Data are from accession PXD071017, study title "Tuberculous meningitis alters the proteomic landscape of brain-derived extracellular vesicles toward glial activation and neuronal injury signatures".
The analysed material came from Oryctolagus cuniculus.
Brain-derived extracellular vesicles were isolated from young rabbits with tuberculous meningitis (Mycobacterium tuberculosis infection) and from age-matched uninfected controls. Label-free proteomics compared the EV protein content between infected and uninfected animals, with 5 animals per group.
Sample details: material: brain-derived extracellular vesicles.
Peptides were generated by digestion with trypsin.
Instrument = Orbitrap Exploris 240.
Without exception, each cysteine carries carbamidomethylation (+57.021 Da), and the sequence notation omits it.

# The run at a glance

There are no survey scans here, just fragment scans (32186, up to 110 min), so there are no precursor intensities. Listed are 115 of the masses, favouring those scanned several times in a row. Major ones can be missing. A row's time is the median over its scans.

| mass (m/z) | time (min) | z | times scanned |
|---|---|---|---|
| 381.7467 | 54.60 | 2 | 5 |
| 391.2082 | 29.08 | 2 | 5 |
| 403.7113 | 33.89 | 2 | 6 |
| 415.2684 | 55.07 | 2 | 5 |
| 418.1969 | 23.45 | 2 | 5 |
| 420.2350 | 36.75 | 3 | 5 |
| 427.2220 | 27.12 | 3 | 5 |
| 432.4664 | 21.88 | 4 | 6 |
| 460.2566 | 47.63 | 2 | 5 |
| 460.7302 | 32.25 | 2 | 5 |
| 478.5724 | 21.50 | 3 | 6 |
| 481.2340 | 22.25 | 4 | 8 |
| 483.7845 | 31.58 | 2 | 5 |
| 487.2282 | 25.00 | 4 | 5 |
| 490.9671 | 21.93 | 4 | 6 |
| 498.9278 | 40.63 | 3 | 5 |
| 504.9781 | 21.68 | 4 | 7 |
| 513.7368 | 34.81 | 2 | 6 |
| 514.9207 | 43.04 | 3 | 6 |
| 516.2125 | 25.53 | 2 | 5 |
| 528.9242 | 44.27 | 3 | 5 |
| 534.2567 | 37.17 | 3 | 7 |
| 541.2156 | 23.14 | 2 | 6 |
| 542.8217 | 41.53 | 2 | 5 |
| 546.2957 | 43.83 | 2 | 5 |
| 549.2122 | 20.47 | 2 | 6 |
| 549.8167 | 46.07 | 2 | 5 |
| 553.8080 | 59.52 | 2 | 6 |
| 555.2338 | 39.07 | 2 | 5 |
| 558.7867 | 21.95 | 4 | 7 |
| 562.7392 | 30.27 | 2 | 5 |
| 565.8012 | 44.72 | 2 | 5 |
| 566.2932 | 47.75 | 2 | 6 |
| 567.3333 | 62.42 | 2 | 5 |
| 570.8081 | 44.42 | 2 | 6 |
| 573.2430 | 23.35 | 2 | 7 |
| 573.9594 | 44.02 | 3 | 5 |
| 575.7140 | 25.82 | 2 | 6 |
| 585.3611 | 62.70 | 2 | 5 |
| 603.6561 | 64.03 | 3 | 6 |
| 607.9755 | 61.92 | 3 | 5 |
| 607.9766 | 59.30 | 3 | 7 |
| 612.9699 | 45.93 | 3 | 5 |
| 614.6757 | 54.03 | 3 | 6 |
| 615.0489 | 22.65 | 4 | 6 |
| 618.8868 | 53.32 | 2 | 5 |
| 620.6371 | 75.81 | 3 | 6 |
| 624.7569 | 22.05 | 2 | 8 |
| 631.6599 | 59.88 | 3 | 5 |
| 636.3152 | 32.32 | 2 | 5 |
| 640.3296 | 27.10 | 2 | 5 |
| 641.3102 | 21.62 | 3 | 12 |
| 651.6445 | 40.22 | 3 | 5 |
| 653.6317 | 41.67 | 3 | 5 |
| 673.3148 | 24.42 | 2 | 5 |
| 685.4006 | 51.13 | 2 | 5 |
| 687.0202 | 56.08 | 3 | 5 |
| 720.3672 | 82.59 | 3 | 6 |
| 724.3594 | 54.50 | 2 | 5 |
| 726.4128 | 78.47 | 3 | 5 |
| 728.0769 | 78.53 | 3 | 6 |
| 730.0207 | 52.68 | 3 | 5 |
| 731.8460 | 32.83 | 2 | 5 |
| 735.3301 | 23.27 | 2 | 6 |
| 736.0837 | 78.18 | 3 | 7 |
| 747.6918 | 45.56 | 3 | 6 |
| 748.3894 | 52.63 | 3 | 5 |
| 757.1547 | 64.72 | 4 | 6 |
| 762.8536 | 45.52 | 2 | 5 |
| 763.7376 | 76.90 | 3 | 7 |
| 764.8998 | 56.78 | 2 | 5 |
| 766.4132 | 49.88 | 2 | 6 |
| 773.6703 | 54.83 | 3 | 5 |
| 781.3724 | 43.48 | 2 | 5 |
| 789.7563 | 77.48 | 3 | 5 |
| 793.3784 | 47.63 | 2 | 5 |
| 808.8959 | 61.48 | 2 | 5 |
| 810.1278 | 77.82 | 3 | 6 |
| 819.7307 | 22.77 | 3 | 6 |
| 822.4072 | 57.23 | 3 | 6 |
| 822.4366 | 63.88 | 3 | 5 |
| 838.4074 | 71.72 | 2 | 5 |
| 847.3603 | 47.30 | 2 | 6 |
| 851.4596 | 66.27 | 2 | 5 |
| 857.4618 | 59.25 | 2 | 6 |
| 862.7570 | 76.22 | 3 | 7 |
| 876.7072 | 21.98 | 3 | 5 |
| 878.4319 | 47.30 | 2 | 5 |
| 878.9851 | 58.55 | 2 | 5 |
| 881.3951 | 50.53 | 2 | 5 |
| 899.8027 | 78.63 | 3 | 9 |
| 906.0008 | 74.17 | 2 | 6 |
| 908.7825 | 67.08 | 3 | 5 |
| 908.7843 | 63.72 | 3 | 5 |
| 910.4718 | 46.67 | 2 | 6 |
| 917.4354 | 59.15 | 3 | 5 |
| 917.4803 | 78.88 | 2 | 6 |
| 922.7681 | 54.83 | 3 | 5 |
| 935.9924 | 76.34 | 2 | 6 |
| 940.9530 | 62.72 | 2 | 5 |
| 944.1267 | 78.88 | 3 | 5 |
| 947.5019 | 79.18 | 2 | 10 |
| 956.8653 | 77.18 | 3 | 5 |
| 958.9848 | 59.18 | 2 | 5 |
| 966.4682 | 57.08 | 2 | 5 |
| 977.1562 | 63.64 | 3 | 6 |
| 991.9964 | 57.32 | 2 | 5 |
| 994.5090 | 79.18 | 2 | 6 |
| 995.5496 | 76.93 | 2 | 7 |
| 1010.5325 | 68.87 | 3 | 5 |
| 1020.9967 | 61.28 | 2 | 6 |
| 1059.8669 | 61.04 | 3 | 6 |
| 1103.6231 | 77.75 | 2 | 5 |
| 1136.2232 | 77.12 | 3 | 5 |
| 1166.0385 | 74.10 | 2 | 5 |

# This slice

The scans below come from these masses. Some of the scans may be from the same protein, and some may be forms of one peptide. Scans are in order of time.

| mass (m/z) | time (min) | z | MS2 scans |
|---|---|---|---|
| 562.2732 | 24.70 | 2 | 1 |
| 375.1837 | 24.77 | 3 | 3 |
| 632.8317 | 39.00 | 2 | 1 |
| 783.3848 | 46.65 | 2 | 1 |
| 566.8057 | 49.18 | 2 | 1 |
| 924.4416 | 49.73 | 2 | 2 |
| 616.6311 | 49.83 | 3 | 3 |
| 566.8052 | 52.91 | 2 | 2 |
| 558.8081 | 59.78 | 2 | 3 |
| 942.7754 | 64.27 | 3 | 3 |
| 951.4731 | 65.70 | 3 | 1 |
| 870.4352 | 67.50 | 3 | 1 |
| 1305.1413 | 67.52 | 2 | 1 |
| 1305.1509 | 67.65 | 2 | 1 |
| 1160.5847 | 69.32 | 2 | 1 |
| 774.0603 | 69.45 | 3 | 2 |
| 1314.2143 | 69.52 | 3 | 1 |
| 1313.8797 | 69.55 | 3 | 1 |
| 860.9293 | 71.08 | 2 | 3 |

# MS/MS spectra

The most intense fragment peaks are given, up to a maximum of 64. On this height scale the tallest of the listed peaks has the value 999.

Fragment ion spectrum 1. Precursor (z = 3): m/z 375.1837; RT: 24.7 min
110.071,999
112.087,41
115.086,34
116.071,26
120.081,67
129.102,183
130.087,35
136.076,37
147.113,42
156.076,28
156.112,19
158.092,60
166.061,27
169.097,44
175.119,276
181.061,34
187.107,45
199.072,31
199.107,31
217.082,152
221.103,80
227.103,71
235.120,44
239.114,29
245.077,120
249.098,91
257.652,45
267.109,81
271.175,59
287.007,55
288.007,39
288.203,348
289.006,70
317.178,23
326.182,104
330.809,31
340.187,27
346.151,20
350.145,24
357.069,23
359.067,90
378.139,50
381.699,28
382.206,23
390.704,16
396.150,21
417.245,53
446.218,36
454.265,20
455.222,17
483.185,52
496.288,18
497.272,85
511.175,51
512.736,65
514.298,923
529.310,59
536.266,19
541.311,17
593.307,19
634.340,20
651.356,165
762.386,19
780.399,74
Marked peaks: 110.071 = imm(H), 514.298 = y4, 288.203 = y2, 175.119 = y1, 651.356 = y5, 217.082 = int DE-CO, 245.077 = int DE, 326.182 = y5++, 249.098 = int EH-H2O, 497.272 = y4-NH3, 267.109 = int EH, 780.399 = y6, 227.103 = int PE, 512.736 = y8++, 158.092 = y1-NH3, 271.175 = y2-NH3, 417.245 = y3, 511.175 = int DEEH, 378.139 = int EEH-H2O, 187.107 = a2, 257.652 = y4++, 235.120 = int HP, 112.087 = imm(R-NH3), 446.218 = y7-H2O++, 199.107 = int PE-CO, 239.114 = int EH-CO, 381.699 = y6-H2O++, 340.187 = int PEL, 317.178 = y5-H2O++, 396.150 = int EEH, 762.386 = y6-H2O, 496.288 = y4-H2O, 455.222 = y7++, 390.704 = y6++
Rank 1: VDEEHPELR (prob. 0.99)
Protein: Secernin 1 (SCRN1, A0A5F9CBZ6)

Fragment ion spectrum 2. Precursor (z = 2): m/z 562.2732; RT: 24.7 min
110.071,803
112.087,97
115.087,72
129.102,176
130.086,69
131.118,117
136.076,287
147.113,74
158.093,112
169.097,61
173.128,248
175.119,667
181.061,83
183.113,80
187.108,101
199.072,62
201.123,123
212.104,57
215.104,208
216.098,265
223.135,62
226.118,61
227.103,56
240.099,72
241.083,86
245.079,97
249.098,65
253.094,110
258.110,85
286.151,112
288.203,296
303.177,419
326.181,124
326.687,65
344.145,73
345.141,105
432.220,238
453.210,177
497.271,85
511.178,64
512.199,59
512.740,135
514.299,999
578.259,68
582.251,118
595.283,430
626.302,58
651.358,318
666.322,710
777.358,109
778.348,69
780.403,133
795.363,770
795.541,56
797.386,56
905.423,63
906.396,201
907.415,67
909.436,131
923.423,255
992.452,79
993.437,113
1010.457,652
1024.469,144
Same neutral mass as scan 1, at another charge and at about the same time. Shared peaks include that scan's y1, y2, y4, y5, y5++, y6 and y8++.
Marked peaks: 514.299 = y4, 110.071 = imm(H), 175.119 = y1, 651.358 = y5, 288.203 = y2, 215.104 = b2, 1024.469 = y8, 512.740 = y8++, 780.403 = y6, 909.436 = y7, 326.181 = y5++, 158.093 = y1-NH3, 187.108 = a2, 112.087 = imm(R-NH3), 497.271 = y4-NH3, 344.145 = b3, 511.178 = int DEEH
Rank 1: VDEEHPELR (prob. 0.99)
Protein: Secernin 1 (SCRN1, A0A5F9CBZ6)
Likely co-fragmented peptide: ISQEAYEQR (2+, m/z 562.27): 201.123 = b2, 303.177 = y2, 432.220 = y3, 595.283 = y4, 666.322 = y5, 795.363 = y6, 923.423 = y7, 1010.457 = y8

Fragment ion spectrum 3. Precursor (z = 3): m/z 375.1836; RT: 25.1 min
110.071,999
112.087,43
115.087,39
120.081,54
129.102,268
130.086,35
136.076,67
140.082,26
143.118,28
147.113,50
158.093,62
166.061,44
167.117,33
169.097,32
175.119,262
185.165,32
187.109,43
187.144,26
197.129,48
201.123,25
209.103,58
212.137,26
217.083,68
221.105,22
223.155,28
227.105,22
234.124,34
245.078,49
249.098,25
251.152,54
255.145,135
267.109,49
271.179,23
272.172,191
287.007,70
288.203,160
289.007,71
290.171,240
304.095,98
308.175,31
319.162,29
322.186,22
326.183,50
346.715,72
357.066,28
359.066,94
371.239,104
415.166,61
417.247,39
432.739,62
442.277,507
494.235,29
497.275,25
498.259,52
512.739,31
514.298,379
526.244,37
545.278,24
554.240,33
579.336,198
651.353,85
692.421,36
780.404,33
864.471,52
The same precursor as scan 1 and at about the same time. Recurring here: scan 1's y1, y2, y3, y4, y5, y5++, y6 and y8++.
Marked peaks: 110.071 = imm(H), 514.298 = y4, 175.119 = y1, 288.203 = y2, 651.353 = y5, 158.093 = y1-NH3, 326.183 = y5++, 187.109 = a2, 112.087 = imm(R-NH3), 417.247 = y3, 780.404 = y6, 512.739 = y8++, 497.275 = y4-NH3, 271.179 = y2-NH3
Rank 1: VDEEHPELR (prob. 0.99)
Protein: Secernin 1 (SCRN1, A0A5F9CBZ6)
Likely co-fragmented peptide: KMGDLHAVPR (3+, m/z 375.21): 272.172 = y2, 371.239 = y3, 442.277 = y4, 545.278 = b5, 579.336 = y5, 692.421 = y6, 864.471 = y8

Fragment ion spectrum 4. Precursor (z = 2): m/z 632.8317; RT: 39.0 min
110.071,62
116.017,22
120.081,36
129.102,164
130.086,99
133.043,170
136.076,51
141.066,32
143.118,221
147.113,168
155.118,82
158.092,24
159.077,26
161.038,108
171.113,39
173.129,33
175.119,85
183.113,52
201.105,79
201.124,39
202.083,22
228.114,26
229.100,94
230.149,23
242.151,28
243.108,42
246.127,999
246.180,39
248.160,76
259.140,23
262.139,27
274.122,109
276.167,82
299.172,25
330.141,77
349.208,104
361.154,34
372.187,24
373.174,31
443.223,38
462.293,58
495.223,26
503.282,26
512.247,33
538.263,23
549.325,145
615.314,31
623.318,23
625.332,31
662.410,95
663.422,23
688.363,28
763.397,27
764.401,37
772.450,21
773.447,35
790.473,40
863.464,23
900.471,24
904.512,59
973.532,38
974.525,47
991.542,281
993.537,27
Marked peaks: 246.127 = a2, 991.542 = y9, 133.043 = a1, 147.113 = y1, 129.102 = y1-H2O, 549.325 = y5, 274.122 = b2, 349.208 = y3, 130.086 = y1-NH3, 662.410 = y6, 330.141 = int SNQ, 248.160 = y2, 904.512 = y8, 462.293 = y4, 183.113 = int IS-H2O, 974.525 = y9-NH3, 243.108 = int NQ, 790.473 = y7, 201.124 = int IS, 973.532 = y9-H2O, 443.223 = int ISNQ, 773.447 = y7-NH3, 361.154 = b3, 173.129 = int IS-CO, 242.151 = int QL, 230.149 = y2-H2O, 202.083 = int SN, 772.450 = y7-H2O
Rank 1: CISNQLSLTTK (prob. 0.99)
Protein: Secernin 1 (SCRN1, A0A5F9CBZ6)

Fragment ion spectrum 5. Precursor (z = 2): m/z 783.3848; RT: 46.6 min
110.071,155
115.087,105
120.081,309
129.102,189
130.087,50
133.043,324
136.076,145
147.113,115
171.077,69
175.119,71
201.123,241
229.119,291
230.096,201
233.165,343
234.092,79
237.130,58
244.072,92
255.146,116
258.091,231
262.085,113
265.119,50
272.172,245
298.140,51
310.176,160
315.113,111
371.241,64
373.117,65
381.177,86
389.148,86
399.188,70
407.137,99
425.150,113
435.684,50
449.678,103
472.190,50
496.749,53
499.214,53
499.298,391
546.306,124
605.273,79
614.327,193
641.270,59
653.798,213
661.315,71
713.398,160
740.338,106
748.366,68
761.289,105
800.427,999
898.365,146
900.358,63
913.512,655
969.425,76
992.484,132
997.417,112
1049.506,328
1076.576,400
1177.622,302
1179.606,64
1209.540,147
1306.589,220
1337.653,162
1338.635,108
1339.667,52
Marked peaks: 800.427 = y7, 913.512 = y8, 1076.576 = y9, 499.298 = y4, 133.043 = imm(C(cam)), 1177.622 = y10, 229.119 = b2, 272.172 = y2, 201.123 = a2, 614.327 = y5, 1337.653 = y11, 713.398 = y6, 136.076 = imm(Y), 255.146 = y2-NH3, 425.150 = int CTY, 262.085 = int CT, 407.137 = int CTY-H2O, 389.148 = b3, 234.092 = int CT-CO, 175.119 = y1, 371.241 = y3, 472.190 = b4-H2O, 265.119 = int TY
Rank 1: VECTYISVDQVPR (prob. 0.99)
Protein: Secernin 1 (SCRN1, A0A5F9CBZ6)
Likely co-fragmented peptide: FIPCGPFSDHVYK (2+, m/z 783.87): 147.113 = y1, 310.176 = y2, 546.306 = y4, 748.366 = y6, 992.484 = y8, 1049.506 = y9, 1209.540 = y10, 1306.589 = y11

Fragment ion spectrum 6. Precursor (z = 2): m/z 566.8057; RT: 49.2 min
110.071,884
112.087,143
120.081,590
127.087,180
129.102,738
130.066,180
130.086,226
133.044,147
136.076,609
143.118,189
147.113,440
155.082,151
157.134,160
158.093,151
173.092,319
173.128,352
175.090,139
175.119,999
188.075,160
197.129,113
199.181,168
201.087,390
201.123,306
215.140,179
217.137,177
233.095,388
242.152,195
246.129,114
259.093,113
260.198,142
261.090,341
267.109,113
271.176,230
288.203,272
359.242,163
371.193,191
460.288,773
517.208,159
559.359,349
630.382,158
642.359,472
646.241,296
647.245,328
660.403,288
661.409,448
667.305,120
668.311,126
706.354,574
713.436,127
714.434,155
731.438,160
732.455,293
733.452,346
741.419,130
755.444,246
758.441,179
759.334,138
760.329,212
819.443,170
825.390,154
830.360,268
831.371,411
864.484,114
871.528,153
Marked peaks: 175.119 = y1, 706.354 = y6, 642.359 = y6-CH4SO, 201.087 = b2, 173.092 = a2, 755.444 = y7-CH4SO, 819.443 = y7, 158.093 = y1-NH3, 112.087 = imm(R-NH3)
Rank 1: EALLGM[Oxidation]DLVR (prob. 0.80) / MELQEIQLK isolated at M+1 (prob. 0.15)
The fragments do not clearly separate these candidates.
Protein: Secernin 1 (SCRN1, A0A5F9CBZ6), if the peptide is right

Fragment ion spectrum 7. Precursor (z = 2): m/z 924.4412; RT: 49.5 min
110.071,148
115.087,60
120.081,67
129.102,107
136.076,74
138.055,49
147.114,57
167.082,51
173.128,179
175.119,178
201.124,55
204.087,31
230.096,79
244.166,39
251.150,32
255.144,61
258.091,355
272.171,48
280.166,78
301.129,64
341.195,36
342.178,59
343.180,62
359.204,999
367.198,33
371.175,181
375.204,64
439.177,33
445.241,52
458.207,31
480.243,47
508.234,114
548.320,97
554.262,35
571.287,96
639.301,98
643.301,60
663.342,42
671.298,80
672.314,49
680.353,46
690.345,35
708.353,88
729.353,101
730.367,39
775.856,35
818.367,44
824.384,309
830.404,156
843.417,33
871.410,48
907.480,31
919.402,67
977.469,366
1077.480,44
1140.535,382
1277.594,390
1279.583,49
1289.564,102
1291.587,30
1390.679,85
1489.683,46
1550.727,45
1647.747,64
Marked peaks: 359.204 = y3, 1277.594 = b11, 1140.535 = y10, 977.469 = y9, 258.091 = int PC, 824.384 = y14++, 371.175 = int LPC, 173.128 = a2, 175.119 = y1, 830.404 = y8, 110.071 = imm(H), 508.234 = int PCIH, 729.353 = y7, 639.301 = b11++, 571.287 = b5, 708.353 = b6, 1390.679 = y12, 671.298 = int PCIHY, 230.096 = int PC-CO, 280.166 = b3-H2O, 136.076 = imm(Y), 120.081 = imm(F), 1647.747 = y14, 301.129 = int HY, 342.178 = y3-NH3, 201.124 = b2, 871.410 = b7, 1489.683 = b13, 680.353 = a6, 1550.727 = y13, 818.367 = int PCIHYF, 341.195 = y3-H2O, 554.262 = y5-NH3, 775.856 = y13++, 690.345 = b6-H2O, 843.417 = a7, 251.150 = int IH, 458.207 = b4
Rank 1: SLPCIHYFTGTPDPSR (prob. 0.99)
Protein: Secernin 1 (SCRN1, A0A5F9CBZ6)

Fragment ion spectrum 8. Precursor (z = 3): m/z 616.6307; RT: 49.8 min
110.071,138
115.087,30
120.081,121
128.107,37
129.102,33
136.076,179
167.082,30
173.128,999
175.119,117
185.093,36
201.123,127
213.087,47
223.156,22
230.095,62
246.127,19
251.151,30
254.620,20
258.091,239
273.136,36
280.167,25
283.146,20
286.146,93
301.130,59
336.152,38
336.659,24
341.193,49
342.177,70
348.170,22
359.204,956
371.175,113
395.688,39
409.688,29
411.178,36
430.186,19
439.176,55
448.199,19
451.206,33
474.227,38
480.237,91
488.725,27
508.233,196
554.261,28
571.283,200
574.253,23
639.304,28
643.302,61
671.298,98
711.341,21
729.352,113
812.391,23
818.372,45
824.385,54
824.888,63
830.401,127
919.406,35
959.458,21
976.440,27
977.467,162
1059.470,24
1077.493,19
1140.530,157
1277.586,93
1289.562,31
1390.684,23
Same neutral mass as scan 7, at another charge and at about the same time. Shared peaks include that scan's y1, y3, y7, y8, y9, y10, y12 and y14++.
Marked peaks: 173.128 = a2, 359.204 = y3, 258.091 = int PC, 508.233 = int PCIH, 136.076 = imm(Y), 977.467 = y9, 1140.530 = y10, 110.071 = imm(H), 201.123 = b2, 830.401 = y8, 120.081 = imm(F), 175.119 = y1, 729.352 = y7, 371.175 = int LPC, 671.298 = int PCIHY, 1277.586 = b11, 286.146 = y5++, 480.237 = y9-H2O++, 342.177 = y3-NH3, 824.888 = y14++ iso1, 230.095 = int PC-CO, 301.130 = int HY, 824.385 = y14++, 341.193 = y3-H2O, 213.087 = int PD, 474.227 = y4, 411.178 = int CIH, 273.136 = int HY-CO, 185.093 = int PS, 251.151 = int IH, 167.082 = int PS-H2O, 554.261 = y5-NH3, 639.304 = b11++, 280.167 = b3-H2O, 812.391 = y8-H2O, 1390.684 = y12, 223.156 = int IH-CO, 959.458 = y9-H2O, 711.341 = y7-H2O, 448.199 = int HYF
Rank 1: SLPCIHYFTGTPDPSR (prob. 0.99)
Protein: Secernin 1 (SCRN1, A0A5F9CBZ6)

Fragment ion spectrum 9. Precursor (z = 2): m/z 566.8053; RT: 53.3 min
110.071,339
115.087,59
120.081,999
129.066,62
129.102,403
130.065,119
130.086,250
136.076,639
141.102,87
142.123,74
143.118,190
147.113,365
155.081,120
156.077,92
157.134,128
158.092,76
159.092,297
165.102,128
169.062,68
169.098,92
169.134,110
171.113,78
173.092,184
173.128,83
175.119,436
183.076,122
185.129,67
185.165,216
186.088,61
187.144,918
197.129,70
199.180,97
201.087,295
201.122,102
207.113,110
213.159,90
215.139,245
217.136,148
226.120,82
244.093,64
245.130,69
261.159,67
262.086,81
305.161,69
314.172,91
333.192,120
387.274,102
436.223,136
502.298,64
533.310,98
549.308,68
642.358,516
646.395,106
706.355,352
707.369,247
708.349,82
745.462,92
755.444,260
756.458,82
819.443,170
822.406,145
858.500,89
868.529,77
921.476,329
Marked peaks: 642.358 = y6-CH4SO, 175.119 = y1, 706.355 = y6, 201.087 = b2, 755.444 = y7-CH4SO, 173.092 = a2, 819.443 = y7, 183.076 = b2-H2O, 387.274 = y3, 314.172 = b3, 868.529 = y8-CH4SO, 158.092 = y1-NH3, 502.298 = y4
Rank 1: EALLGM[Oxidation]DLVR (prob. 0.99)
Protein: Secernin 1 (SCRN1, A0A5F9CBZ6)

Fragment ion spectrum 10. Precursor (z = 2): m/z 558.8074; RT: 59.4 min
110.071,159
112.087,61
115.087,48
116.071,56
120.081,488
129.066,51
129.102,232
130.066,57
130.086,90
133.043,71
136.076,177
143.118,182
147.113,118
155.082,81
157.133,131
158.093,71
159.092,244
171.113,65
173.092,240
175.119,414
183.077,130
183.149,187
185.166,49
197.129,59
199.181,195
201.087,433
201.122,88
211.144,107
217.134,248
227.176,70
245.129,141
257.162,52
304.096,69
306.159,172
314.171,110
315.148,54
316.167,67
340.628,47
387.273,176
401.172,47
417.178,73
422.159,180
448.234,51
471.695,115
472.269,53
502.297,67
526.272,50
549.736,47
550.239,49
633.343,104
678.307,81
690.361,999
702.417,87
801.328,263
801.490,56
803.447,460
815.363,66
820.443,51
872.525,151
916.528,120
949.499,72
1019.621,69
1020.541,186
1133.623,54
Relative to scan 9, the neutral mass is about 16.00 Da lighter. Recurring here: scan 9's b2, b3, y1, y3 and y4. Shifted by that mass: scan 9's y6 to 690.361, y7 to 803.447.
Marked peaks: 690.361 = y6, 803.447 = y7, 201.087 = b2, 175.119 = y1, 173.092 = a2, 387.273 = y3, 183.077 = b2-H2O, 916.528 = y8, 314.171 = b3, 633.343 = y5, 417.178 = int LGMD, 158.093 = y1-NH3, 304.096 = int GMD, 502.297 = y4, 112.087 = imm(R-NH3), 257.162 = y2-NH3
Rank 1: EALLGMDLVR (prob. 0.99)
Protein: Secernin 1 (SCRN1, A0A5F9CBZ6)

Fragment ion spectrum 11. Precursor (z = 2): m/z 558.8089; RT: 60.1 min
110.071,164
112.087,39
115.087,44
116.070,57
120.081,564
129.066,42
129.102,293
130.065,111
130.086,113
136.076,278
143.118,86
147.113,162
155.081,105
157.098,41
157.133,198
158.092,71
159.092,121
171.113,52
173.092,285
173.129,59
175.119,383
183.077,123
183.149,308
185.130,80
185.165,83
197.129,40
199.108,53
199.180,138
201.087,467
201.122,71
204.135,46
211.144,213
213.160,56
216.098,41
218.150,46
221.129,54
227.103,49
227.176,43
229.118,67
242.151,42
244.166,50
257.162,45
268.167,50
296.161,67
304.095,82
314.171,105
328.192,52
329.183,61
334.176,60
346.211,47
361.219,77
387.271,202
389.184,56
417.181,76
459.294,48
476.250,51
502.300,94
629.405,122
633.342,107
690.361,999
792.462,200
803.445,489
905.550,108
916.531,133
The same precursor as scan 10. Shared peaks include that scan's b3, y1, y3, y4, y5, y6, y7 and y8.
Marked peaks: 690.361 = y6, 803.445 = y7, 201.087 = b2, 175.119 = y1, 173.092 = a2, 387.271 = y3, 157.133 = int AL-CO, 199.180 = int LL-CO, 916.531 = y8, 183.077 = b2-H2O, 633.342 = y5, 314.171 = b3, 502.300 = y4, 143.118 = int LG-CO, 185.165 = int LV-CO, 304.095 = int GMD, 185.130 = int AL, 417.181 = int LGMD, 158.092 = y1-NH3, 201.122 = int DL-CO, 296.161 = b3-H2O, 229.118 = int DL, 213.160 = int LV, 171.113 = int LG, 257.162 = y2-NH3, 227.176 = int LL, 112.087 = imm(R-NH3)
Rank 1: EALLGMDLVR (prob. 0.99)
Protein: Secernin 1 (SCRN1, A0A5F9CBZ6)
Likely co-fragmented peptide: LPLYGLLQAK (2+, m/z 558.35): 147.113 = y1, 211.144 = b2, 218.150 = y2, 346.211 = y3, 459.294 = y4, 792.462 = y7, 905.550 = y8

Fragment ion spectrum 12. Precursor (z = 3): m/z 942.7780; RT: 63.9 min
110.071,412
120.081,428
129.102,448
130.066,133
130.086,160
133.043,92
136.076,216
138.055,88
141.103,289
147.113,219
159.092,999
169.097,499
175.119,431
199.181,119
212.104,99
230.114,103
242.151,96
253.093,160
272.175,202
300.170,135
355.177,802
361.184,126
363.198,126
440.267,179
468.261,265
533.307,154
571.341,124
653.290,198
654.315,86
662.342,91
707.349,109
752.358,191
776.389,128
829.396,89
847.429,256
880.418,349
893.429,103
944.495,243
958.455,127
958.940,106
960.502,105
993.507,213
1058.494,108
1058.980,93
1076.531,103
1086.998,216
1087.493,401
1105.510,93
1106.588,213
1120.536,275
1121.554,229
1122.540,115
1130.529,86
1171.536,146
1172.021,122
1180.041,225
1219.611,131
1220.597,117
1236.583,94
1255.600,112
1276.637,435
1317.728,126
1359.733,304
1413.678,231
Marked peaks: 159.092 = imm(W), 355.177 = b3, 169.097 = b2, 1276.637 = y12, 175.119 = y1, 110.071 = imm(H), 1087.493 = y21++ iso1, 141.103 = a2, 1120.536 = y10, 468.261 = b4, 847.429 = y8, 1413.678 = y13, 1180.041 = y22++, 1086.998 = y21++, 272.175 = int WL-CO, 440.267 = a4, 533.307 = y5, 1171.536 = y22-NH3++, 300.170 = int WL, 1219.611 = y11, 776.389 = y7, 958.455 = y18++, 363.198 = y3, 707.349 = y13++, 1058.494 = y20++, 960.502 = y9, 893.429 = b8-H2O, 1236.583 = y23++, 133.043 = imm(C(cam)), 662.342 = y6
Rank 1: PAWLWGAEMGANEHGVCIANEAVSTR (prob. 0.99)
Protein: Secernin 1 (SCRN1, A0A5F9CBZ6)

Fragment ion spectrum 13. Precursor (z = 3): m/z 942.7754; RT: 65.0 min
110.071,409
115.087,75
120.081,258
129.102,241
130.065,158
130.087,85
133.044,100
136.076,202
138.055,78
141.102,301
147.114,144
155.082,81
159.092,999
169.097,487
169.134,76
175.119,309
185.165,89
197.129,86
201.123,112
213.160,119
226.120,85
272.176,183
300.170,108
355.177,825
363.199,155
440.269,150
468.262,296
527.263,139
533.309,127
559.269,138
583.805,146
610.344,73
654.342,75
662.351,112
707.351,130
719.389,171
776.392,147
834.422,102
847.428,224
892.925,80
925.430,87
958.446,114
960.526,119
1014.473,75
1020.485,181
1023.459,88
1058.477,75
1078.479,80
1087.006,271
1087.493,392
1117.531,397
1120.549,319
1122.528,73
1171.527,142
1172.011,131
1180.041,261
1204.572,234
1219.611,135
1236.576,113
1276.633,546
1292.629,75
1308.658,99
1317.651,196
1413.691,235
The same precursor as scan 12. Shared peaks include that scan's y12, y13, y13++, y18++, y20++, y21++, y22++ and y23++.
Marked peaks: 159.092 = imm(W), 355.177 = b3, 1276.633 = y12, 169.097 = b2, 110.071 = imm(H), 1120.549 = y10, 175.119 = y1, 141.102 = a2, 468.262 = b4, 1087.006 = y21++, 1180.041 = y22++, 1413.691 = y13, 847.428 = y8, 272.176 = int WL-CO, 363.199 = y3, 440.269 = a4, 776.392 = y7, 1171.527 = y22-NH3++, 1219.611 = y11, 707.351 = y13++, 533.309 = y5, 960.526 = y9, 958.446 = y18++, 1236.576 = y23++, 662.351 = y6, 300.170 = int WL, 133.044 = imm(C(cam)), 1078.479 = y21-NH3++, 892.925 = y17++, 654.342 = b5, 1058.477 = y20++
Rank 1: PAWLWGAEMGANEHGVCIANEAVSTR (prob. 0.99)
Protein: Secernin 1 (SCRN1, A0A5F9CBZ6)

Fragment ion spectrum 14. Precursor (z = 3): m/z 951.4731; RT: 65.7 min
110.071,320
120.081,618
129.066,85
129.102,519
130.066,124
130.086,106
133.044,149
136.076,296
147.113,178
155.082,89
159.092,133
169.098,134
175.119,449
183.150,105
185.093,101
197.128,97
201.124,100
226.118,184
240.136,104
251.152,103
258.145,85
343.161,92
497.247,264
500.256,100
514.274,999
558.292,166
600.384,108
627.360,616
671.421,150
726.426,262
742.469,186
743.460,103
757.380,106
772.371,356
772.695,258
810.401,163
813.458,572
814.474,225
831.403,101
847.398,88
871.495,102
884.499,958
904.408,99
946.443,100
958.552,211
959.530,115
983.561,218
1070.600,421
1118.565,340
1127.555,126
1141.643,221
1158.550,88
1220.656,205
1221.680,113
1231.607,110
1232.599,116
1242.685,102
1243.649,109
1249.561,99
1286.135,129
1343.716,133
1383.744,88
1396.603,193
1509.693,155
Marked peaks: 514.274 = y4, 884.499 = y8, 120.081 = imm(F), 627.360 = y5, 813.458 = y7, 175.119 = y1, 1070.600 = y10, 497.247 = y4-NH3, 726.426 = y6, 1141.643 = y11, 983.561 = y9, 1396.603 = b13, 226.118 = b2-H2O, 558.292 = b6, 1509.693 = b14, 133.044 = imm(C(cam)), 1343.716 = y13, 240.136 = int ASV-H2O, 1242.685 = y12, 831.403 = b8, 946.443 = b9, 847.398 = b16-H2O++, 258.145 = int ASV
Rank 1: DKASGVCIDSESFLTTASVASVLPQNR (prob. 0.98)
Protein: Secernin 1 (SCRN1, A0A5F9CBZ6)

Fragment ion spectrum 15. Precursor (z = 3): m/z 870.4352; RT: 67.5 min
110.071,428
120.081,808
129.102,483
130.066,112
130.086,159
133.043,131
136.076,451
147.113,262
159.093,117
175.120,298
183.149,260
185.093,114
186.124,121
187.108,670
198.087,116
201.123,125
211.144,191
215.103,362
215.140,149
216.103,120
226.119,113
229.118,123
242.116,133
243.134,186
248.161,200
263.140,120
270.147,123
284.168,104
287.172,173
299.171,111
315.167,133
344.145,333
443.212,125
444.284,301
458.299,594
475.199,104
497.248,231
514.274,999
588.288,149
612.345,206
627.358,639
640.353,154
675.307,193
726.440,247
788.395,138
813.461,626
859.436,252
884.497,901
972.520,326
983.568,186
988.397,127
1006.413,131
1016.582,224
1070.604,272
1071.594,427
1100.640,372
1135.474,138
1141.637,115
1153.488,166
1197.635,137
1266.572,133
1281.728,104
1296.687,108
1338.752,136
Compared with scan 14, the neutral mass is about 243.11 Da lighter. Shared peaks include scan 14's y1, y4, y5, y7, y8, y9, y10 and y11. Moved by the same mass: scan 14's b8 to 588.288 (b6 here), b13 to 1153.488 (b11 here), b14 to 1266.572 (b12 here).
Marked peaks: 514.274 = y4, 884.497 = y8, 120.081 = imm(F), 187.108 = int SV, 627.358 = y5, 813.461 = y7, 175.120 = y1, 1070.604 = y10, 183.149 = int LP-CO, 497.248 = y4-NH3, 211.144 = int LP, 983.568 = y9, 287.172 = a4, 1153.488 = b11, 588.288 = b6, 215.140 = int LT, 1135.474 = b11-H2O, 1266.572 = b12, 315.167 = b4, 133.043 = imm(C(cam)), 1006.413 = b10, 201.123 = int ID-CO, 229.118 = int ID, 198.087 = b3-H2O, 1141.637 = y11, 226.119 = int PQ, 475.199 = b5
Rank 1: ASGVCIDSESFLTTASVASVLPQNR (prob. 0.99)
Protein: Secernin 1 (SCRN1, A0A5F9CBZ6)

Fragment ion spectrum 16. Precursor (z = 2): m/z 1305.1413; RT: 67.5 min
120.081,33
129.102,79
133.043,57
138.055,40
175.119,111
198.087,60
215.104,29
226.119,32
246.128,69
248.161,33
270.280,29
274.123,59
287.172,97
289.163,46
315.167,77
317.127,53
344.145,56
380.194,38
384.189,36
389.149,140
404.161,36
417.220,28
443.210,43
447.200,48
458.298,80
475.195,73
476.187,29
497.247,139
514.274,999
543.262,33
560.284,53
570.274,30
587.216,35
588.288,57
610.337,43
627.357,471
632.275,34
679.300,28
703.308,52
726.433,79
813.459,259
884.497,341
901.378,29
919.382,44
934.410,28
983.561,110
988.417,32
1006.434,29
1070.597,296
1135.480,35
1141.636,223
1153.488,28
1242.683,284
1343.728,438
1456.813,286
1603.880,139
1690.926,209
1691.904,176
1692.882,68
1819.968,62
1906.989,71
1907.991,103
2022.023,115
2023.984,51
The same neutral mass as scan 15, in a different charge state and at about the same time. The peaks in common include scan 15's y1, y4, y5, y7, y8, y9, y10 and y11.
Marked peaks: 514.274 = y4, 627.357 = y5, 1343.728 = y13, 884.497 = y8, 1070.597 = y10, 1456.813 = y14, 1242.683 = y12, 813.459 = y7, 1141.636 = y11, 1690.926 = y16, 389.149 = int CID, 1603.880 = y15, 497.247 = y4-NH3, 2022.023 = y19, 175.119 = y1, 983.561 = y9, 1907.991 = y18 iso1, 287.172 = a4, 726.433 = y6, 315.167 = b4, 475.195 = b5, 1906.989 = y18, 246.128 = int CI-CO, 1819.968 = y17, 198.087 = b3-H2O, 274.123 = int CI, 133.043 = imm(C(cam)), 588.288 = b6, 317.127 = int GVC, 560.284 = a6, 703.308 = b7, 447.200 = a5, 289.163 = y2, 919.382 = b9, 610.337 = y5-NH3, 404.161 = int SGVC, 1135.480 = b11-H2O, 120.081 = imm(F), 226.119 = int PQ, 988.417 = b10-H2O, 570.274 = b6-H2O, 901.378 = b9-H2O, 417.220 = y3, 1153.488 = b11
Rank 1: ASGVCIDSESFLTTASVASVLPQNR (prob. 0.99)
Protein: Secernin 1 (SCRN1, A0A5F9CBZ6)

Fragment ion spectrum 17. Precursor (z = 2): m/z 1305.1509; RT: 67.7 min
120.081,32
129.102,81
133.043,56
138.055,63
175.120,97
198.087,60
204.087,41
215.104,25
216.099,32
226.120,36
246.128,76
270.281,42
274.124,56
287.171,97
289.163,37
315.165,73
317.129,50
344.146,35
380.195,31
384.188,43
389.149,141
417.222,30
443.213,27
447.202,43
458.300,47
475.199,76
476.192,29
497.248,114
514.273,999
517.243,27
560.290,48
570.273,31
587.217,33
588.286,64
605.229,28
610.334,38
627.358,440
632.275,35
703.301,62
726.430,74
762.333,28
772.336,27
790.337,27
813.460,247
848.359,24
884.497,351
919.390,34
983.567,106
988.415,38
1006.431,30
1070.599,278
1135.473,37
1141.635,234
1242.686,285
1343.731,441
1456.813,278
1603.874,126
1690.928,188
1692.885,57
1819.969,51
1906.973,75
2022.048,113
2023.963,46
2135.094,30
The same neutral mass as scan 15, in a different charge state and at about the same time. The peaks in common include that scan's y1, y4, y5, y7, y8, y9, y10 and y11.
Marked peaks: 514.273 = y4, 1343.731 = y13, 627.358 = y5, 884.497 = y8, 1242.686 = y12, 1070.599 = y10, 1456.813 = y14, 813.460 = y7, 1141.635 = y11, 1690.928 = y16, 389.149 = int CID, 1603.874 = y15, 497.248 = y4-NH3, 2022.048 = y19, 983.567 = y9, 175.120 = y1, 287.171 = a4, 475.199 = b5, 246.128 = int CI-CO, 1906.973 = y18, 726.430 = y6, 315.165 = b4, 588.286 = b6, 703.301 = b7, 198.087 = b3-H2O, 274.124 = int CI, 133.043 = imm(C(cam)), 1819.969 = y17, 317.129 = int GVC, 560.290 = a6, 447.202 = a5, 988.415 = b10-H2O, 610.334 = y5-NH3, 1135.473 = b11-H2O, 289.163 = y2, 226.120 = int PQ, 919.390 = b9, 120.081 = imm(F), 216.099 = b3, 570.273 = b6-H2O, 2135.094 = y20, 417.222 = y3, 1006.431 = b10, 772.336 = b8-H2O, 790.337 = b8
Rank 1: ASGVCIDSESFLTTASVASVLPQNR (prob. 0.99)
Protein: Secernin 1 (SCRN1, A0A5F9CBZ6)

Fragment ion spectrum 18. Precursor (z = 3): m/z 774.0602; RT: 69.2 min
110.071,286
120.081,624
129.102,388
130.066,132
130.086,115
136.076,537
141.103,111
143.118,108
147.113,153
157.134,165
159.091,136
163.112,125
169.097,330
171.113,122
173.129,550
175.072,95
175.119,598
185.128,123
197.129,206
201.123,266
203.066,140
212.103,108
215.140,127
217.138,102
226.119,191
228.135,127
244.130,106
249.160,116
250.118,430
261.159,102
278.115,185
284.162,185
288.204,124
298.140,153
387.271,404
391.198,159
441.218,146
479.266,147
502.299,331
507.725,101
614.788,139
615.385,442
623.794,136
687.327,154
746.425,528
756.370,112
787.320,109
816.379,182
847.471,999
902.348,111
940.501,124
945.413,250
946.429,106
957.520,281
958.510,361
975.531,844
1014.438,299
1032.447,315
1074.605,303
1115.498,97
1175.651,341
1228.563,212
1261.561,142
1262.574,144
Marked peaks: 847.471 = y7, 975.531 = y8, 175.119 = y1, 173.129 = int SL-CO, 746.425 = y6, 615.385 = y5, 387.271 = y3, 958.510 = y8-NH3, 1175.651 = y10, 502.299 = y4, 1032.447 = b9, 1074.605 = y9, 1014.438 = b9-H2O, 957.520 = y8-H2O, 201.123 = int SL, 945.413 = b8, 1228.563 = b11-H2O, 197.129 = int IT-H2O, 816.379 = b7, 687.327 = b6, 298.140 = b3-H2O, 479.266 = y8-H2O++, 203.066 = b2, 614.788 = b11-H2O++, 623.794 = b11++, 215.140 = int IT, 228.135 = int VQ, 288.204 = y2, 244.130 = int DK, 507.725 = b9-H2O++, 175.072 = a2
Rank 1: DSLDKQEESITVQTMIDVLR (prob. 0.99)
Protein: Secernin 1 (SCRN1, A0A5F9CBZ6)

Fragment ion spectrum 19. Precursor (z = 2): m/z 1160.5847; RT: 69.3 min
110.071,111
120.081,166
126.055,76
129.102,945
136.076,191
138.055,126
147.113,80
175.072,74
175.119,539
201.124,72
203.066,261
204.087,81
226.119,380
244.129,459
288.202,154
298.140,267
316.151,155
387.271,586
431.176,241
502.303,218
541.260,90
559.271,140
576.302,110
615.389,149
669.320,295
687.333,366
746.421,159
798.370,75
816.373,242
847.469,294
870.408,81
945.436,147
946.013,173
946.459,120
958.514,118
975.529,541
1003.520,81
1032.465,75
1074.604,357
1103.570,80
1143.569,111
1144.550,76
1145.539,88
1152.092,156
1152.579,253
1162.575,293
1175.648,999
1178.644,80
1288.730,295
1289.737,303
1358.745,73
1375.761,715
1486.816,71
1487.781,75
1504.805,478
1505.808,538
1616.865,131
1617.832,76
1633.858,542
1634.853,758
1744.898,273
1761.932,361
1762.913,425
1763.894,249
The same neutral mass as scan 18, in a different charge state and at about the same time. The peaks in common include scan 18's y3, y4, y5, y6, y7, y8, y9 and y10.
Marked peaks: 1175.648 = y10, 1634.853 = y14 iso1, 1375.761 = y12, 387.271 = y3, 1633.858 = y14, 975.529 = y8, 175.119 = y1, 1505.808 = y13 iso1, 1504.805 = y13, 244.129 = int DK, 687.333 = b6, 1761.932 = y15, 1074.604 = y9, 1289.737 = y11 iso1, 669.320 = b6-H2O, 1288.730 = y11, 847.469 = y7, 1744.898 = y15-NH3, 298.140 = b3-H2O, 203.066 = b2, 816.373 = b7, 431.176 = b4, 502.303 = y4, 746.421 = y6, 1152.092 = parent-NH3++, 316.151 = b3, 288.202 = y2, 615.389 = y5, 559.271 = b5, 958.514 = y8-NH3, 541.260 = b5-H2O, 1145.539 = b10, 1487.781 = y13-NH3, 798.370 = b7-H2O, 1032.465 = b9, 175.072 = a2, 1358.745 = y12-NH3, 201.124 = int SL, 1486.816 = y13-H2O
Rank 1: DSLDKQEESITVQTMIDVLR (prob. 0.99)
Protein: Secernin 1 (SCRN1, A0A5F9CBZ6)

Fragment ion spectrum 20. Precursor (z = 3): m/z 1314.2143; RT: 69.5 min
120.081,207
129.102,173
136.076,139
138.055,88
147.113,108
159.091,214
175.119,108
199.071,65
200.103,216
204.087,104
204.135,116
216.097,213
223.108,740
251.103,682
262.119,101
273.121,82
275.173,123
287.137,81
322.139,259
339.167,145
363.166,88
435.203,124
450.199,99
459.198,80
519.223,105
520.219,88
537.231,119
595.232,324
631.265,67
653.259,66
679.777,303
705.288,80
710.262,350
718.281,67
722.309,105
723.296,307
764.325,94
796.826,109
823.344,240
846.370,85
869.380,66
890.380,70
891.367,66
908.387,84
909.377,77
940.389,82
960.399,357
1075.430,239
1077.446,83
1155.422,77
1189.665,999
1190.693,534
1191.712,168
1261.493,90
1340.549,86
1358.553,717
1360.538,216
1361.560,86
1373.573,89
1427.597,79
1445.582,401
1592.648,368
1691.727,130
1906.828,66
Marked peaks: 223.108 = a2, 1358.553 = y12, 251.103 = b2, 1445.582 = y13, 1592.648 = y14, 960.399 = y8, 710.262 = y6, 595.232 = y5, 723.296 = y13++, 679.777 = y12++, 322.139 = b3, 823.344 = y7, 1075.430 = y9, 200.103 = int AQ, 159.091 = imm(W), 216.097 = int QS, 120.081 = imm(F), 129.102 = y1-H2O, 136.076 = imm(Y), 1691.727 = y15, 435.203 = y4, 275.173 = y3, 537.231 = b5, 204.135 = y2, 796.826 = y14++, 147.113 = y1, 519.223 = b5-H2O, 722.309 = b7, 262.119 = int FN, 450.199 = b4, 1261.493 = y11, 363.166 = int YAQ, 1340.549 = y12-H2O, 846.370 = y15++, 908.387 = b8, 1077.446 = b9-NH3, 273.121 = int SQG, 287.137 = int AQS, 459.198 = int SQGW, 705.288 = b7-NH3, 890.380 = b8-H2O, 1906.828 = y17, 891.367 = b8-NH3
Rank 1: SYAQSQGWWTGEDEFNFSQVFSPADDHLDCCAGK isolated at M+1 (prob. 0.80) / SYAQSQGWWTGEDEFN[Deamidated]FSQVFSPADDHLDCCAGK (prob. 0.20)
A deamidated peptide is hard to tell from a heavier isotope of the unmodified one.
Protein: Secernin 1 (SCRN1, A0A5F9CBZ6)

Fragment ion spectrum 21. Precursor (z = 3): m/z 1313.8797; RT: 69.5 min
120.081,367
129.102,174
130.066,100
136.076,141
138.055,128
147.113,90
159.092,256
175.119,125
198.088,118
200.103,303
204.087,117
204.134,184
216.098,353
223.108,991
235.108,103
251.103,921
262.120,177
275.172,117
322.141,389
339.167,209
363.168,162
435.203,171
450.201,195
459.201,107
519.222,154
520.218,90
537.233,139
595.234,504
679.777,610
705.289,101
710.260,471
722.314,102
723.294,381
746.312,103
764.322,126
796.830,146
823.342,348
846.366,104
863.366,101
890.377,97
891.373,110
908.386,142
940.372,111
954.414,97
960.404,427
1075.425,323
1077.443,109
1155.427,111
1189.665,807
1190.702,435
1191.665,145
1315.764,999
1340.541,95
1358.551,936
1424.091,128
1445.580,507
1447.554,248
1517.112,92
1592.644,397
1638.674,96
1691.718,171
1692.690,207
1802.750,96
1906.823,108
Marked peaks: 223.108 = a2, 1358.551 = y12, 251.103 = b2, 679.777 = y12++, 1445.580 = y13, 595.234 = y5, 710.260 = y6, 960.404 = y8, 1592.644 = y14, 322.141 = b3, 723.294 = y13++, 120.081 = imm(F), 216.098 = int QS, 823.342 = y7, 1075.425 = y9, 200.103 = int AQ, 159.092 = imm(W), 450.201 = b4, 204.134 = y2, 262.120 = int FN, 129.102 = y1-H2O, 435.203 = y4, 1691.718 = y15, 363.168 = int YAQ, 519.222 = b5-H2O, 796.830 = y14++, 908.386 = b8, 136.076 = imm(Y), 537.233 = b5, 198.088 = int QS-H2O, 275.172 = y3, 891.373 = b8-NH3, 1077.443 = b9-NH3, 1906.823 = y17, 459.201 = int SQGW, 846.366 = y15++, 235.108 = int YA, 722.314 = b7, 705.289 = b7-NH3, 890.377 = b8-H2O, 1802.750 = y16-NH3, 1340.541 = y12-H2O, 147.113 = y1
Rank 1: SYAQSQGWWTGEDEFNFSQVFSPADDHLDCCAGK (prob. 0.99)
Protein: Secernin 1 (SCRN1, A0A5F9CBZ6)

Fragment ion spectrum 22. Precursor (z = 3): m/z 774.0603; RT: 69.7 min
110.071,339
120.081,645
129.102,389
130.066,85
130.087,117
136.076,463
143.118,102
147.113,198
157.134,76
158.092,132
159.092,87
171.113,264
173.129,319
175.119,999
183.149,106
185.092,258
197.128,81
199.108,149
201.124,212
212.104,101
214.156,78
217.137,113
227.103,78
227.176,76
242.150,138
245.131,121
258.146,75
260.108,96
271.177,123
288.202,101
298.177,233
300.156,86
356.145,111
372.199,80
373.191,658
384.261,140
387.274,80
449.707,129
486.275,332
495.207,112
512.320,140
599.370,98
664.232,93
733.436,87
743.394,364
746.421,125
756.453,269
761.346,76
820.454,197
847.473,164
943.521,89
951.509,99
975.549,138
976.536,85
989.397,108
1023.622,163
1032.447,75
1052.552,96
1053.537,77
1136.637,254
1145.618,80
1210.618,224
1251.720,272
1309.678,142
The same precursor as scan 18 and at about the same time. Shared peaks include that scan's b9, y1, y2, y3, y6 and y7.
Marked peaks: 175.119 = y1, 847.473 = y7, 158.092 = y1-NH3, 746.421 = y6, 271.177 = y2-NH3, 288.202 = y2, 387.274 = y3, 1032.447 = b9
Rank 1: DSLDKQEESITVQTMIDVLR (prob. 0.90)
Protein: Secernin 1 (SCRN1, A0A5F9CBZ6)

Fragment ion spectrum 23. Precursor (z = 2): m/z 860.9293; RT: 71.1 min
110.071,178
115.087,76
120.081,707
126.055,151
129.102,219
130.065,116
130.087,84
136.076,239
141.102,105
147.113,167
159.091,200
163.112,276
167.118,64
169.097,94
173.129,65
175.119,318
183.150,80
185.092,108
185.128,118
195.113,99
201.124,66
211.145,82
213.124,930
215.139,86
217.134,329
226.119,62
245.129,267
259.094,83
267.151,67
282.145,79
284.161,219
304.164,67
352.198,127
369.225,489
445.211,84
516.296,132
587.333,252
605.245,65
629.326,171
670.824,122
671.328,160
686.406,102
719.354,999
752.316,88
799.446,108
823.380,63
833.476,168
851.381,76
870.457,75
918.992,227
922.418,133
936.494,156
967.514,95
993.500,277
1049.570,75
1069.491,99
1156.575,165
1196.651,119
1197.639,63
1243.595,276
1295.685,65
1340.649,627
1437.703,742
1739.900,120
Marked peaks: 719.354 = y12++, 213.124 = b2, 1437.703 = y12, 120.081 = imm(F), 1340.649 = y11, 369.225 = y3, 217.134 = int FP-CO, 175.119 = y1, 993.500 = y8, 1243.595 = y10, 245.129 = int FP, 587.333 = y5, 136.076 = imm(Y), 284.161 = b3, 833.476 = y7, 671.328 = y11++ iso1, 516.296 = y4, 352.198 = y3-NH3, 670.824 = y11++, 185.128 = a2, 185.092 = int PS, 141.102 = int AP-CO, 686.406 = y6, 195.113 = b2-H2O, 169.097 = int AP, 445.211 = int PPSY, 282.145 = int PPS
Rank 1: [Acetyl]-AVAPPSYCFVAFPPR (prob. 0.99)
Protein: Secernin 1 (SCRN1, A0A5F9CBZ6)
Likely co-fragmented peptide: EEPFFPPPAEFVFIHAVPVEER (3+, m/z 861.77): 259.094 = b2, 304.164 = y2, 629.326 = y5, 936.494 = y8, 1049.570 = y9, 1196.651 = y10

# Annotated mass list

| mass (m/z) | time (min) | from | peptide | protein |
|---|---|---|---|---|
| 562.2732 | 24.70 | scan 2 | VDEEHPELR | SCRN1 |
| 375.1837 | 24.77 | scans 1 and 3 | VDEEHPELR | SCRN1 |
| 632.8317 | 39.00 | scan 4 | CISNQLSLTTK | SCRN1 |
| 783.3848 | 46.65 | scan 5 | VECTYISVDQVPR | SCRN1 |
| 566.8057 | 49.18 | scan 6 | EALLGM[Oxidation]DLVR (uncertain) | SCRN1, if the peptide is right |
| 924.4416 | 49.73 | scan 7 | SLPCIHYFTGTPDPSR | SCRN1 |
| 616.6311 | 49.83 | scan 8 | SLPCIHYFTGTPDPSR | SCRN1 |
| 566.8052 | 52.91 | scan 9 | EALLGM[Oxidation]DLVR | SCRN1 |
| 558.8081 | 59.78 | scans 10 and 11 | EALLGMDLVR | SCRN1 |
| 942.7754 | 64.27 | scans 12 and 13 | PAWLWGAEMGANEHGVCIANEAVSTR | SCRN1 |
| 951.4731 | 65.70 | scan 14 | DKASGVCIDSESFLTTASVASVLPQNR | SCRN1 |
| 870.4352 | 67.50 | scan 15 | ASGVCIDSESFLTTASVASVLPQNR | SCRN1 |
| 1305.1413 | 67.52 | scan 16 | ASGVCIDSESFLTTASVASVLPQNR | SCRN1 |
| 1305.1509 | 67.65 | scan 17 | ASGVCIDSESFLTTASVASVLPQNR | SCRN1 |
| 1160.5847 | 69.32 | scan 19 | DSLDKQEESITVQTMIDVLR | SCRN1 |
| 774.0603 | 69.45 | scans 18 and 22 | DSLDKQEESITVQTMIDVLR | SCRN1 |
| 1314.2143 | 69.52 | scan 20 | SYAQSQGWWTGEDEFNFSQVFSPADDHLDCCAGK isolated at M+1 (uncertain) | SCRN1 |
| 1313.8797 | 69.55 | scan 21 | SYAQSQGWWTGEDEFNFSQVFSPADDHLDCCAGK | SCRN1 |
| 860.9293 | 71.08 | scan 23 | [Acetyl]-AVAPPSYCFVAFPPR | SCRN1 |

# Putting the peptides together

- Scans 1, 2, 3, 4, 5, 7, 8, 9, 10, 11, 12, 13, 14, 15, 16, 17, 18, 19, 20, 21, 22 and 23: 11 peptides of Secernin 1 (SCRN1, A0A5F9CBZ6). These scans cover residues 2-16, 52-64, 73-98, 105-114 and 186-302 of its 414 residues. Scan 6 may belong here too.